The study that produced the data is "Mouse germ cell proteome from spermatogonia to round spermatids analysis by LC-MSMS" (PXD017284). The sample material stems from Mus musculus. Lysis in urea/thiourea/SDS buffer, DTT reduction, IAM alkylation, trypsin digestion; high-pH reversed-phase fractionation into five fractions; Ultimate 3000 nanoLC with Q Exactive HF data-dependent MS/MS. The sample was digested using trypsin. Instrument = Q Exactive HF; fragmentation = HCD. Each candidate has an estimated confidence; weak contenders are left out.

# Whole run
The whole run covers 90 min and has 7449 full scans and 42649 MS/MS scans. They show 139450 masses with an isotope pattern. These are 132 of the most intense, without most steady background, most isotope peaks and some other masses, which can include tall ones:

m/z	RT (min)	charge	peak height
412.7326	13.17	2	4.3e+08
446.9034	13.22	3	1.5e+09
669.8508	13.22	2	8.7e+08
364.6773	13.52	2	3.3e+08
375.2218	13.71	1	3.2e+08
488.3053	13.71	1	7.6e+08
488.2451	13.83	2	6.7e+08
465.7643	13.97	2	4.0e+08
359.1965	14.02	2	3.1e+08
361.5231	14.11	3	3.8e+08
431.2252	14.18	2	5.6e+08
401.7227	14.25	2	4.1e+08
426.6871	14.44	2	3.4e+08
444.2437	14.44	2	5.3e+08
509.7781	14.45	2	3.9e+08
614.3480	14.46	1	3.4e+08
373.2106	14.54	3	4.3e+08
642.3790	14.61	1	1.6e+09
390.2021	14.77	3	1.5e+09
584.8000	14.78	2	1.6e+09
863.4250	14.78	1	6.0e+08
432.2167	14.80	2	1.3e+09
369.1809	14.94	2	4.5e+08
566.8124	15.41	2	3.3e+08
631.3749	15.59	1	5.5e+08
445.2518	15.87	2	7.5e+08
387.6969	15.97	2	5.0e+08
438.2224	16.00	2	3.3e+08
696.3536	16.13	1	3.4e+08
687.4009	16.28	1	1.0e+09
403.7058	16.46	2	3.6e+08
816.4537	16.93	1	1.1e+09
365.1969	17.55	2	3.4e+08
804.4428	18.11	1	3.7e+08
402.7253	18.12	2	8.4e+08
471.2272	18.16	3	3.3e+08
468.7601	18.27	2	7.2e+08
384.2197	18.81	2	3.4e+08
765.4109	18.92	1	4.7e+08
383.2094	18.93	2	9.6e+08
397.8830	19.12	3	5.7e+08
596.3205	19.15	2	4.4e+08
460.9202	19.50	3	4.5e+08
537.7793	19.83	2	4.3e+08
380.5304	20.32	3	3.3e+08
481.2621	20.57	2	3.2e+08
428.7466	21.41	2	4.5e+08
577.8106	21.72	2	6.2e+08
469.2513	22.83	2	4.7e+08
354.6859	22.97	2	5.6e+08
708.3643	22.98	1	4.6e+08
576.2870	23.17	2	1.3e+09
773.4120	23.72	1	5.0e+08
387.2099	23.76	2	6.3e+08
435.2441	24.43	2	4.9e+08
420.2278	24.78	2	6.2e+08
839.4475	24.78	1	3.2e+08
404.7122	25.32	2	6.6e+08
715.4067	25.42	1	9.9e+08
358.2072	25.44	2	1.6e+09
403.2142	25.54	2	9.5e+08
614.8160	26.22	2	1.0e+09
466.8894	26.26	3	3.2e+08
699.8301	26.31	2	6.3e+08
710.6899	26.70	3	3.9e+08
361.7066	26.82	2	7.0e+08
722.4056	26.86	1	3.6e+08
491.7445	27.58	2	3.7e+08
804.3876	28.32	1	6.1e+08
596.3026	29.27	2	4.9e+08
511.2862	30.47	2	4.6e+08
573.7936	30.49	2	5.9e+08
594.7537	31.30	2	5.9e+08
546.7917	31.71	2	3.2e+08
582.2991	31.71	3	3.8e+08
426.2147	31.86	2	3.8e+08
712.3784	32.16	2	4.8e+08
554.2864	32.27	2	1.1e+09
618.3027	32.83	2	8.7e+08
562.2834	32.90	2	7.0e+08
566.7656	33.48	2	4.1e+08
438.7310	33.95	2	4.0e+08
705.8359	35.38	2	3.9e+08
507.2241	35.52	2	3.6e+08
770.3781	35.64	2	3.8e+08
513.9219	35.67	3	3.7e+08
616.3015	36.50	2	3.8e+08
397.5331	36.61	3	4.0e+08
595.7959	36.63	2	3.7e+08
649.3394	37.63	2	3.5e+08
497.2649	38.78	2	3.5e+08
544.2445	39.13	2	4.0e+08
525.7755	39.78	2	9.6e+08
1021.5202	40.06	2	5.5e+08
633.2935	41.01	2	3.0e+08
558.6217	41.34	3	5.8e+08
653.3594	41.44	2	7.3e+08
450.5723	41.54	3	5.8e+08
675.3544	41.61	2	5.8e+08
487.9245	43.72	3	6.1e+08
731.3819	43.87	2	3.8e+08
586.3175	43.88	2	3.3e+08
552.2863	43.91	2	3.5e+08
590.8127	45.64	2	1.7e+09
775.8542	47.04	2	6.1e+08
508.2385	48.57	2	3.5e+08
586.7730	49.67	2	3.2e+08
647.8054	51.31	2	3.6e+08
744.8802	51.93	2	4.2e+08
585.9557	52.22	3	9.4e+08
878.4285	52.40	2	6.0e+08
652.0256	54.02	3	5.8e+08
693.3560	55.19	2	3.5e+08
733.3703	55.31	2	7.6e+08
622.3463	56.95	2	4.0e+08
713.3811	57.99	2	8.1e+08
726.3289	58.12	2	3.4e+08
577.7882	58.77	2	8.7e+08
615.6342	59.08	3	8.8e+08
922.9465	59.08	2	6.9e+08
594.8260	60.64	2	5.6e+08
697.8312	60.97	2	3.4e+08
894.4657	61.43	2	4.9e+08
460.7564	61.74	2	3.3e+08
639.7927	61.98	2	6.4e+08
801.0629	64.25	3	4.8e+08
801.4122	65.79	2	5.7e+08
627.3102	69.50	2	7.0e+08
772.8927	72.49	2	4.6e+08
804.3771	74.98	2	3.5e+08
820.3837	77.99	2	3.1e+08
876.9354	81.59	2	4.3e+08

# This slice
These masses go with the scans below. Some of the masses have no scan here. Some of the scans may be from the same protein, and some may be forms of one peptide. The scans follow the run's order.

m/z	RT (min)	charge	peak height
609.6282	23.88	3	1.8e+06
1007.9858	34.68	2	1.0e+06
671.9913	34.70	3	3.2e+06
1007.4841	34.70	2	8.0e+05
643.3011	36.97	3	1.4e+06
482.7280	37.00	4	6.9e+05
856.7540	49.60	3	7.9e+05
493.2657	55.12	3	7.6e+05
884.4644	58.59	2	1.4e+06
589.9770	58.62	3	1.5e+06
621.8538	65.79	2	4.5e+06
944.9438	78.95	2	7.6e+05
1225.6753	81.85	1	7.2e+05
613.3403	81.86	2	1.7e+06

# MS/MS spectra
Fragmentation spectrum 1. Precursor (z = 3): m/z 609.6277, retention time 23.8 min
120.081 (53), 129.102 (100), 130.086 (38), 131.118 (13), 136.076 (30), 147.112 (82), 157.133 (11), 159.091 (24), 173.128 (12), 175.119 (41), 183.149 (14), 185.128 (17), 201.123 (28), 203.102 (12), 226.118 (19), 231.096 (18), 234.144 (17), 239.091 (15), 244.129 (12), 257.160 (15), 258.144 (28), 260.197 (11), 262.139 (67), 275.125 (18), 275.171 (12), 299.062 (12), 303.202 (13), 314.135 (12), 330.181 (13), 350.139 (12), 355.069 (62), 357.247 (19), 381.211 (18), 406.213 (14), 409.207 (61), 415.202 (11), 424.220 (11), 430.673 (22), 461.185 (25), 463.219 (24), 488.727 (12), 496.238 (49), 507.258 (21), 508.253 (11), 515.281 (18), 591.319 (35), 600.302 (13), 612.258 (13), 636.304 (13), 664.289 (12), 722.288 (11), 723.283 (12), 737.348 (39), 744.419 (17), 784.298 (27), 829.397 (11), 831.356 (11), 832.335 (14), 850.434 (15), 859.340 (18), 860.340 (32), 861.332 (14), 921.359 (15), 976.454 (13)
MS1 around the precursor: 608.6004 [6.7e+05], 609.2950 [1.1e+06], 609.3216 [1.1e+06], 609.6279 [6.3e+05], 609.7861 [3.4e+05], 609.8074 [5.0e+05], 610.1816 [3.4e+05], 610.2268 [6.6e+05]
Putative peptide: LQHHTETELTETMQK isolated at M+1, 99%
Interpreted peaks:
ion	m/z
y(1) +K	147.112
y(2) +Q	275.171
y(3) +M	406.213
y(4) +T	507.258
y(5) +E	636.304
y(6) +T	737.348
y(7) +L	850.434
b(8)	976.454
b(8)++	488.727
y(1)-H2O	129.102
y(1)-NH3	130.086
y(2)-H2O	257.160
y(2)-NH3	258.144
b(7)-H2O	829.397
b(7)-H2O++	415.202
internal-TETE	461.185

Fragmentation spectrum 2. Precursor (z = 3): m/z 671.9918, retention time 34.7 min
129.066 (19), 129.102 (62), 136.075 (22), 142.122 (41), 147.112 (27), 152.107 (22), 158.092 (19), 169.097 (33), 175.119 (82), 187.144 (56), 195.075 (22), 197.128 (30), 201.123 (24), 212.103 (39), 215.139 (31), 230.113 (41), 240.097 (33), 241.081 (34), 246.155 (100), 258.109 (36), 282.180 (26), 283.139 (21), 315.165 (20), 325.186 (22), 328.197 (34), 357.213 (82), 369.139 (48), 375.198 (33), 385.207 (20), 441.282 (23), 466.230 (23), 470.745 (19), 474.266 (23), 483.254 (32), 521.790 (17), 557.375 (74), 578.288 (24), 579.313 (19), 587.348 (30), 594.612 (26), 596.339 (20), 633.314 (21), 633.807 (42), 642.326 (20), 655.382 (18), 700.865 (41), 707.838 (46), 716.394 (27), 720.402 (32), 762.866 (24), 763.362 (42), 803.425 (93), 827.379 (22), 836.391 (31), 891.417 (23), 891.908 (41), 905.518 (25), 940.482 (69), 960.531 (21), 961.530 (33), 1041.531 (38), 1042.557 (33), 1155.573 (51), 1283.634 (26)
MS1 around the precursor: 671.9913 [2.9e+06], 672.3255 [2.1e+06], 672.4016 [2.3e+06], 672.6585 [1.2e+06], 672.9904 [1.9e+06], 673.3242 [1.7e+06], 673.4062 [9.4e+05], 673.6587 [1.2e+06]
Putative peptide: LTQEQMQNTHSELVEAR, 99%
Interpreted peaks:
ion	m/z
y(1) +R	175.119
y(2) +A	246.155
y(3) +E	375.198
y(4) +V	474.266
y(5) +L	587.348
y(6) +E	716.394
y(7) +S	803.425
y(8) +H	940.482
y(8)++	470.745
y(9) +T	1041.531
y(10) +N	1155.573
y(10)++	578.288
y(11) +Q	1283.634
y(11)++	642.326
y(12)++ +M	707.838
y(14)++ +EQ	836.391
b(2) +LT	215.139
y(1)-NH3	158.092
y(11)-H2O++	633.314
y(11)-NH3++	633.807
y(13)-H2O++	762.866
y(13)-NH3++	763.362
y(14)-H2O++	827.379
y(15)-H2O++	891.417
y(15)-NH3++	891.908
b(2)-H2O	197.128
b(3)-H2O	325.186
a(2)	187.144
internal-TQ-H2O	212.103
internal-TQ	230.113
internal-QE-H2O	240.097
internal-QE	258.109

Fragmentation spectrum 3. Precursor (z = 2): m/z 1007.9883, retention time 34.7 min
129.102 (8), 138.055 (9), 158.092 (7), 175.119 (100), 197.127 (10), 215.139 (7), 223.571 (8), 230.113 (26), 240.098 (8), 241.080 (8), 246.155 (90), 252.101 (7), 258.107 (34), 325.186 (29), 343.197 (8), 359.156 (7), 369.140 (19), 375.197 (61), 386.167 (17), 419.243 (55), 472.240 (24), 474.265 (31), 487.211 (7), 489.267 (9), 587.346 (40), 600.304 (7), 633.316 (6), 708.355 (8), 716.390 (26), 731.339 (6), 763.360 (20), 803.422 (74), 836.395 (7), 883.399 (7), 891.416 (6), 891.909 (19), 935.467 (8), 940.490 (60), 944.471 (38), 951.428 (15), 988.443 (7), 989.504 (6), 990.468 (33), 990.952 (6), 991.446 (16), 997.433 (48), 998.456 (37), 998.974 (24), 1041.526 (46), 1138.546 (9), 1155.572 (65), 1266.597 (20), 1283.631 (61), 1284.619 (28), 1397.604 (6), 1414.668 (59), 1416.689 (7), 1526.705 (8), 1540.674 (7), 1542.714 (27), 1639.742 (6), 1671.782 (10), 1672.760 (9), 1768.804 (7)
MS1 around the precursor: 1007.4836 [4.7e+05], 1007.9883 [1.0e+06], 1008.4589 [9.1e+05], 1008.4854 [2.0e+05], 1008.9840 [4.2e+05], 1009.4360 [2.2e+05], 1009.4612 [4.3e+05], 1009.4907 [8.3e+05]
Putative peptide: LTQEQMQNTHSELVEAR isolated at M+1, 99%
Interpreted peaks:
ion	m/z
y(1) +R	175.119
y(2) +A	246.155
y(3) +E	375.197
y(4) +V	474.265
y(5) +L	587.346
y(6) +E	716.390
y(7) +S	803.422
y(8) +H	940.490
y(9) +T	1041.526
y(10) +N	1155.572
y(11) +Q	1283.631
y(12) +M	1414.668
y(13) +Q	1542.714
y(14) +E	1671.782
y(14)++	836.395
b(2) +LT	215.139
b(3) +Q	343.197
b(4) +E	472.240
b(5) +Q	600.304
b(6) +M	731.339
b(15)	1768.804
y(1)-NH3	158.092
y(10)-NH3	1138.546
y(11)-NH3	1266.597
y(11)-H2O++	633.316
y(13)-NH3++	763.360
y(15)-H2O++	891.416
y(15)-NH3++	891.909
b(2)-H2O	197.127
b(3)-H2O	325.186
precursor-NH3++	998.974
internal-TQ	230.113
internal-QE-H2O	240.098
internal-QE	258.107
internal-TQE	359.156
internal-QEQ	386.167
internal-TQEQ	487.211

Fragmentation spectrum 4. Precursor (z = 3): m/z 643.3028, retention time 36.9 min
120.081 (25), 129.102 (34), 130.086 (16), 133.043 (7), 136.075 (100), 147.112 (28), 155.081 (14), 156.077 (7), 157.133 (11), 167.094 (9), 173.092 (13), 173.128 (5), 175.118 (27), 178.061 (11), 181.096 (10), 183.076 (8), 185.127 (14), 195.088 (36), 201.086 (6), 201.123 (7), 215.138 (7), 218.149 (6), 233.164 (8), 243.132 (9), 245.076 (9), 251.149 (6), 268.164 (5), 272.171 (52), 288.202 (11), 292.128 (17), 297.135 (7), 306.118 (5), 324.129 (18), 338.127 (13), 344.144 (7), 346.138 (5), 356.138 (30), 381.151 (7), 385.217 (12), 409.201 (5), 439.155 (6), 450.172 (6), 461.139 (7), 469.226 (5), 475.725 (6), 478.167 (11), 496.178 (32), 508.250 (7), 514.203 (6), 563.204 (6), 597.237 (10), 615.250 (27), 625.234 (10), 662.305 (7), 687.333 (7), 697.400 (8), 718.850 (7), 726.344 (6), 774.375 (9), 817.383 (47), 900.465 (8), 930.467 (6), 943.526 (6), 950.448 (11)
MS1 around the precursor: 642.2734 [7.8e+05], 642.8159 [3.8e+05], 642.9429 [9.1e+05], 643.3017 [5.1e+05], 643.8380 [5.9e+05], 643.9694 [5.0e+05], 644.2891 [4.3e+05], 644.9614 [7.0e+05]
Putative peptide: EAYQIEMISHQENHAK, 90%
Interpreted peaks:
ion	m/z
y(1) +K	147.112
y(2) +A	218.149
y(6)	726.344
y(8) +SH	950.448
y(8)++	475.725
y(11)++ +EMI	662.305
y(12)++ +I	718.850
b(2) +EA	201.086
y(1)-H2O	129.102
y(1)-NH3	130.086
y(2)-NH3	201.123
y(13)-NH3++	774.375
b(2)-H2O	183.076
b(3)-H2O	346.138
a(2)	173.092
internal-ENH	381.151
imm Y	136.075

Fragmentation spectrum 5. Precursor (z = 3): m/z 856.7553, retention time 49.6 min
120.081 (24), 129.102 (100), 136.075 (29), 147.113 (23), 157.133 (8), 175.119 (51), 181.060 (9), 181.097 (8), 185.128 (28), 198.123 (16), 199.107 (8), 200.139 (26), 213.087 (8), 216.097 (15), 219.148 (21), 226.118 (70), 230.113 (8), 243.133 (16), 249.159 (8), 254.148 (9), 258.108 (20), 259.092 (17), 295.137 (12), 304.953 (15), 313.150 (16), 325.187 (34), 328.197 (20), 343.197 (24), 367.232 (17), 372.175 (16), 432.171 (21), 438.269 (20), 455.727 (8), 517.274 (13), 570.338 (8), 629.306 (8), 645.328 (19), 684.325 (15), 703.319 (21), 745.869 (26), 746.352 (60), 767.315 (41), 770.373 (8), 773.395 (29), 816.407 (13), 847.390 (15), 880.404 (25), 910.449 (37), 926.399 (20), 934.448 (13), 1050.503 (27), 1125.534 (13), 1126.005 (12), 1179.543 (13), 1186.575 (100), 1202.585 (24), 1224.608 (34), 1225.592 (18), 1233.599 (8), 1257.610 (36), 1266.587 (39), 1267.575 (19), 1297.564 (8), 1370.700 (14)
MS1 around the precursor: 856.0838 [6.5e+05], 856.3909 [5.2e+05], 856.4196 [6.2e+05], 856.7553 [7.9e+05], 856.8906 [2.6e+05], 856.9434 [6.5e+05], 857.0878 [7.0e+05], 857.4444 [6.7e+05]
Putative peptide: AKQELEEAQDTVSNLHQQVQDR isolated at M+2, 90%
Interpreted peaks:
ion	m/z
y(1) +R	175.119
y(4) +VQD	517.274
y(5) +Q	645.328
y(6) +Q	773.395
y(7) +H	910.449
y(7)++	455.727
y(10) +SNL	1224.608
y(13)++ +DTV	770.373
y(16)++ +EAQ	934.448
b(2) +AK	200.139
b(3) +Q	328.197

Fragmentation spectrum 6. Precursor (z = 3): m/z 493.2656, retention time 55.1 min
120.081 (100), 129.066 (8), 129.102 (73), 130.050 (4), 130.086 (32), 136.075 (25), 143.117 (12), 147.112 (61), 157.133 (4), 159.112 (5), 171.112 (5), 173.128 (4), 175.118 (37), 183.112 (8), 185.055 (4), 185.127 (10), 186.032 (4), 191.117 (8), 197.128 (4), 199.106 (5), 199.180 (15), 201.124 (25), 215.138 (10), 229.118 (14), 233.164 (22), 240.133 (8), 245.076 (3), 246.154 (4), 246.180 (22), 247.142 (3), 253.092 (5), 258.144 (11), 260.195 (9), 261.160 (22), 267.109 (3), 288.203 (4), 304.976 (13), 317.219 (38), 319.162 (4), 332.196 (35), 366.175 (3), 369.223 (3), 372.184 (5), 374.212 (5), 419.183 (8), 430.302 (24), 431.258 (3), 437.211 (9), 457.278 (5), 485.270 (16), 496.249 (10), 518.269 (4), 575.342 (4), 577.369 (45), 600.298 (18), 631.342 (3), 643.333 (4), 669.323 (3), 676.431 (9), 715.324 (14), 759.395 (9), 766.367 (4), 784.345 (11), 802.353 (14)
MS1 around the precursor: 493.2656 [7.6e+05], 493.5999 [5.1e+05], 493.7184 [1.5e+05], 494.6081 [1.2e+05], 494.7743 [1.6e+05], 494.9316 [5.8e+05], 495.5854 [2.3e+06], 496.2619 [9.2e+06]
Putative peptide: KEGGLDDSVFIAVK, 99%
Interpreted peaks:
ion	m/z
y(1) +K	147.112
y(2) +V	246.180
y(3) +A	317.219
y(3)++	159.112
y(4) +I	430.302
y(5) +F	577.369
y(6) +V	676.431
b(2) +KE	258.144
b(4) +GG	372.184
b(5) +L	485.270
b(6) +D	600.298
b(7) +D	715.324
b(8) +S	802.353
y(1)-H2O	129.102
y(1)-NH3	130.086
b(2)-H2O	240.133
b(8)-H2O	784.345
a(5)	457.278
internal-GL-CO	143.117
internal-IA-CO	157.133
internal-GL	171.112
internal-IA	185.127
internal-LD-CO	201.124
internal-LD	229.118
internal-FI-CO	233.164
internal-VF	247.142
internal-FI	261.160
internal-FIA	332.196
imm F	120.081

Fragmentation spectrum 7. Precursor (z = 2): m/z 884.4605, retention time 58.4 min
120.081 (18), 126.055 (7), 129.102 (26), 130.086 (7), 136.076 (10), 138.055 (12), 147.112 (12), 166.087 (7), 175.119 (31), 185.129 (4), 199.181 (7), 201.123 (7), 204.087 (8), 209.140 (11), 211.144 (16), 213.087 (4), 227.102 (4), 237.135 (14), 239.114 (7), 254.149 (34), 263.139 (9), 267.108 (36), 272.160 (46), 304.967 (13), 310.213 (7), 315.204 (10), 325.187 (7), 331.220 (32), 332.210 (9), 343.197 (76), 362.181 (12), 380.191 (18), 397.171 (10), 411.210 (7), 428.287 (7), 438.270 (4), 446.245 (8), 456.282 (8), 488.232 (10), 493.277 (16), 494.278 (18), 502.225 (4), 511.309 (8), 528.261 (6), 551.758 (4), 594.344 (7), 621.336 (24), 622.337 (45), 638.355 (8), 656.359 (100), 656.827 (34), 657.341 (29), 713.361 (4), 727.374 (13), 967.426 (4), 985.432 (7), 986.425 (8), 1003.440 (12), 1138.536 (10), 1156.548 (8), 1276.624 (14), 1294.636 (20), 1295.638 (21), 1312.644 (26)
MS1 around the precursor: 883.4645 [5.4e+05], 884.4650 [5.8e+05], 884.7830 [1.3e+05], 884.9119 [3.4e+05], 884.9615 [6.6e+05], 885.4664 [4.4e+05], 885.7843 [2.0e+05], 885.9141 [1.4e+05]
Putative peptide: ASLAIPLVPESEDDRR, 99%
Interpreted peaks:
ion	m/z
y(1) +R	175.119
y(2) +R	331.220
y(3) +D	446.245
y(8)	1003.440
y(8)++	502.225
y(9)++ +V	551.758
y(11) +PL	1312.644
y(11)++	656.827
b(3) +ASL	272.160
b(4) +A	343.197
b(5) +I	456.282
y(8)-H2O	985.432
y(11)-H2O	1294.636
b(3)-H2O	254.149
b(4)-H2O	325.187
b(5)-H2O	438.270
a(4)	315.204
a(5)	428.287
internal-PLV	310.213
y(11)-H2O isotope	1295.638

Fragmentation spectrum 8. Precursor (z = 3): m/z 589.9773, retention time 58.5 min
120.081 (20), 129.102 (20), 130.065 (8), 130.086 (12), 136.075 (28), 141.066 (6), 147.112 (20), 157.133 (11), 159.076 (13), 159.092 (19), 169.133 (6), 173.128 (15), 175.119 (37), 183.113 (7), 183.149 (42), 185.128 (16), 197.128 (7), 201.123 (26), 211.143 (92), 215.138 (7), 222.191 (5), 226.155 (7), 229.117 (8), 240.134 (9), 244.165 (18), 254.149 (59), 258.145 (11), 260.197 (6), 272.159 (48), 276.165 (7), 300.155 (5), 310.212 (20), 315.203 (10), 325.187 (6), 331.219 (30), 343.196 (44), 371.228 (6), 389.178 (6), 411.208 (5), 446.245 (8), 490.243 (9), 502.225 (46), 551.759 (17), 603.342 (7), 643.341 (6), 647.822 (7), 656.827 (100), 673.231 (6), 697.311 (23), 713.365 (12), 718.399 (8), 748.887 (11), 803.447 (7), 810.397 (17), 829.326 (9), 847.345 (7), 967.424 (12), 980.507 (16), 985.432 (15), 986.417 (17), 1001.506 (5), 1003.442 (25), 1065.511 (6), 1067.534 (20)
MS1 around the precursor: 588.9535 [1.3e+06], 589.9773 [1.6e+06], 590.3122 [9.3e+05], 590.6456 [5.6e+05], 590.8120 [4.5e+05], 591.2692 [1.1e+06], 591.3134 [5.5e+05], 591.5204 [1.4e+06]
The same neutral mass as scan 7, at another charge and at about the same time. Shared peaks include that scan's b(4), y(1), y(2), y(3), y(8), y(8)++, y(9)++ and y(11)++.
Putative peptide: ASLAIPLVPESEDDRR, 99%
Interpreted peaks:
ion	m/z
y(1) +R	175.119
y(2) +R	331.219
y(3) +D	446.245
y(6)++ +SED	389.178
y(8) +PE	1003.442
y(8)++	502.225
y(9)++ +V	551.759
y(11)++ +PL	656.827
y(12)++ +I	713.365
y(13)++ +A	748.887
b(2) +AS	159.076
b(3) +L	272.159
b(4) +A	343.196
y(8)-H2O	985.432
y(8)-NH3	986.417
y(11)-H2O++	647.822
b(2)-H2O	141.066
b(3)-H2O	254.149
b(4)-H2O	325.187
a(3)	244.165
a(4)	315.203
internal-LA-CO	157.133
internal-VP-CO	169.133
internal-SL-CO	173.128
internal-SL-H2O	183.113
internal-IP-CO	183.149
internal-LA	185.128
internal-VP	197.128
internal-SL	201.123
internal-IP	211.143
internal-PLV	310.212
internal-PESEDD	673.231

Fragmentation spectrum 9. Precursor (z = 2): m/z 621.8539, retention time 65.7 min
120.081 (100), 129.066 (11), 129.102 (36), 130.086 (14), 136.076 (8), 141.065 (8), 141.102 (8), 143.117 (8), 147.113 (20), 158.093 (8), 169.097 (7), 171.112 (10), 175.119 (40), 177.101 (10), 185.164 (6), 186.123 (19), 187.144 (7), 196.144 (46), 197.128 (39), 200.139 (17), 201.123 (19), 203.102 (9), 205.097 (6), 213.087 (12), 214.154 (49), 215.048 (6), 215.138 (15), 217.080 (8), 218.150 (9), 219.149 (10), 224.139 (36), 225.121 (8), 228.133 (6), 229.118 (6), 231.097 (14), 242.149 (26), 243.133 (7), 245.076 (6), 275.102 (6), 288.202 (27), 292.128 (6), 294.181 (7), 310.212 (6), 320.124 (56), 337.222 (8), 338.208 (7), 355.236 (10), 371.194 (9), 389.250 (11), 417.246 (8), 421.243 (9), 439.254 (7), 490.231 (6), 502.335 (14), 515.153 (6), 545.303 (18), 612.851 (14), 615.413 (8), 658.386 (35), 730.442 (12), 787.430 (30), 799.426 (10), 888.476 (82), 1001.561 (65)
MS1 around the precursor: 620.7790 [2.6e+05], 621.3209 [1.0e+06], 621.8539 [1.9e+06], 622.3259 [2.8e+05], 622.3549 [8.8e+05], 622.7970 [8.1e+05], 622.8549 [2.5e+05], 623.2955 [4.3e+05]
Putative peptide: QLITELQELR, 99%
Interpreted peaks:
ion	m/z
y(1) +R	175.119
y(2) +L	288.202
y(3) +E	417.246
y(4) +Q	545.303
y(5) +L	658.386
y(6) +E	787.430
y(7) +T	888.476
y(8) +I	1001.561
b(2) +QL	242.149
b(3) +I	355.236
y(1)-NH3	158.093
b(2)-H2O	224.139
b(2)-NH3	225.121
b(3)-H2O	337.222
b(3)-NH3	338.208
b(4)-NH3	439.254
a(2)	214.154
precursor-H2O++	612.851
internal-IT-CO	187.144
internal-IT-H2O	197.128
internal-TE-CO	203.102
internal-TE-H2O	213.087
internal-IT	215.138
internal-TE	231.097
internal-EL	243.133
internal-ELQ	371.194

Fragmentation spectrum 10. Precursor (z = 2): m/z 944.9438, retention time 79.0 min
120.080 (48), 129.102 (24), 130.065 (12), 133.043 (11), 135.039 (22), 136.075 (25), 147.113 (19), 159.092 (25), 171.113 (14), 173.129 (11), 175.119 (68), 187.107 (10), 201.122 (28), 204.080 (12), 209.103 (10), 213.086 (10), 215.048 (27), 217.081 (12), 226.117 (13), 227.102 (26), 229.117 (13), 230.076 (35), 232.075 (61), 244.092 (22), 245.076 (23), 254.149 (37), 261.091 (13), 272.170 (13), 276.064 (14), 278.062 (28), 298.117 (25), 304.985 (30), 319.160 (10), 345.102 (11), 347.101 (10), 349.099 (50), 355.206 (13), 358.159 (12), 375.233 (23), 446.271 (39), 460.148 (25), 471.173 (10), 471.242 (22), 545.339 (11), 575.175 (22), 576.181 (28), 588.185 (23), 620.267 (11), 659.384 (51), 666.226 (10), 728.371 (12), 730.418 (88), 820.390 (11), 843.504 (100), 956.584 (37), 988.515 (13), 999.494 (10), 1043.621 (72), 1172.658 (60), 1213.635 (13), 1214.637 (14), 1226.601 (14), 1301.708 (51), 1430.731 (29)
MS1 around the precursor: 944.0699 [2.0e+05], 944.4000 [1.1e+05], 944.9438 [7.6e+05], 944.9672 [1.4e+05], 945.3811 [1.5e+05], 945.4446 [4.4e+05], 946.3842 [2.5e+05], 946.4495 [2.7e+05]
Putative peptide: DNDNEEESLLANVASLR, 99%
Interpreted peaks:
ion	m/z
y(1) +R	175.119
y(3) +SL	375.233
y(4) +A	446.271
y(5) +V	545.339
y(6) +N	659.384
y(7) +A	730.418
y(8) +L	843.504
y(9) +L	956.584
y(10) +S	1043.621
y(11) +E	1172.658
y(12) +E	1301.708
y(13) +E	1430.731
b(2) +DN	230.076
b(3) +D	345.102
b(5) +NE	588.185
internal-VA	171.113
internal-SL-CO	173.129
internal-SL	201.122
internal-ES	217.081
internal-NE	244.092

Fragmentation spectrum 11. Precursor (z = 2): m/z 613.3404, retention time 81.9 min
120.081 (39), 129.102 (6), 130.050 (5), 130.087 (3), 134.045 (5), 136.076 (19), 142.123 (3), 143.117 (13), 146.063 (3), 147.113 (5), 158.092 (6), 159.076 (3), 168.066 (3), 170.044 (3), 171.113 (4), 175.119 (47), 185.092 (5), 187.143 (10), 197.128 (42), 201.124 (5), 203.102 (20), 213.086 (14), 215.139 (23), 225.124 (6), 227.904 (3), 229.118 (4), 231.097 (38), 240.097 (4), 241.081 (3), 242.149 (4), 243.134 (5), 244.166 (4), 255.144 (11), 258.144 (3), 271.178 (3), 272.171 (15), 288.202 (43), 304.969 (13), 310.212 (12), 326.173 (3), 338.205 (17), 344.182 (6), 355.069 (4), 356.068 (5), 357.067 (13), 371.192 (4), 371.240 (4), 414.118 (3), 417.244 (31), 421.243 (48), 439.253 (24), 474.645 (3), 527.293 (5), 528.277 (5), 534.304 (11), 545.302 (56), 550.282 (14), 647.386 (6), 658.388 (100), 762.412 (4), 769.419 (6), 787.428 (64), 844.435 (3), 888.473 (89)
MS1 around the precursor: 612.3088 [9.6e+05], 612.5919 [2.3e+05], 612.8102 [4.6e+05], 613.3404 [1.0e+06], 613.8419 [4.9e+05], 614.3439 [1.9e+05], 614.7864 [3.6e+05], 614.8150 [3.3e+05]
Against scan 9, the neutral mass is about 17.03 Da lighter. Recurring here: that scan's y(1), y(2), y(3), y(4), y(5), y(6) and y(7). Moved by the same mass: scan 9's b(2) to 225.124, b(3) to 338.205.
Putative peptide: [Gln->pyro-Glu]-QLITELQELR, 99%
Interpreted peaks:
ion	m/z
y(1) +R	175.119
y(2) +L	288.202
y(3) +E	417.244
y(4) +Q	545.302
y(5) +L	658.388
y(6) +E	787.428
y(7) +T	888.473
b(2) +[Gln->pyro-Glu]-QL	225.124
b(3) +I	338.205
b(4) +T	439.253
y(1)-NH3	158.092
y(2)-NH3	271.178
y(4)-H2O	527.293
y(4)-NH3	528.277
y(6)-H2O	769.419
b(4)-H2O	421.243
b(5)-H2O	550.282
a(2)	197.128
a(3)	310.212
internal-IT-CO	187.143
internal-TE-CO	203.102
internal-TE-H2O	213.086
internal-IT	215.139
internal-TE	231.097
internal-LQ	242.149
internal-EL	243.134
internal-ITE-H2O	326.173
internal-ITE	344.182
internal-ELQ	371.192

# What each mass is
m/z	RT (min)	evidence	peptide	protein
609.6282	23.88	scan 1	LQHHTETELTETMQK isolated at M+1	Ccdc18
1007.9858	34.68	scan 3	LTQEQMQNTHSELVEAR isolated at M+1	Ccdc18
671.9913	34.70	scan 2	LTQEQMQNTHSELVEAR	Ccdc18
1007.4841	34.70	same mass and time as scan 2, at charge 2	LTQEQMQNTHSELVEAR	Ccdc18
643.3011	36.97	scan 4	EAYQIEMISHQENHAK	Ccdc18
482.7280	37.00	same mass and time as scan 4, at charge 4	EAYQIEMISHQENHAK	Ccdc18
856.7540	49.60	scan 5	AKQELEEAQDTVSNLHQQVQDR isolated at M+2	Ccdc18
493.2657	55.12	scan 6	KEGGLDDSVFIAVK	Pdzd8
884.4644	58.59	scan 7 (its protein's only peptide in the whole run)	ASLAIPLVPESEDDRR	Yju2b (rests on one peptide)
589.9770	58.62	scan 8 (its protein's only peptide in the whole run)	ASLAIPLVPESEDDRR	Yju2b (rests on one peptide)
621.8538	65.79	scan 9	QLITELQELR	Spc24
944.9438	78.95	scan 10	DNDNEEESLLANVASLR	Ccdc18
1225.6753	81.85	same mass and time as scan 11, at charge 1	[Gln->pyro-Glu]-QLITELQELR	Spc24
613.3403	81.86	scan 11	[Gln->pyro-Glu]-QLITELQELR	Spc24

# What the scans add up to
- Scans 1, 2, 3, 4, 5 and 10: 5 peptides of Coiled-coil domain-containing protein 18 (Ccdc18, Q640L5). These scans cover residues 12-28, 929-943, 1139-1155, 1223-1238 and 1260-1281 of its 1455 residues.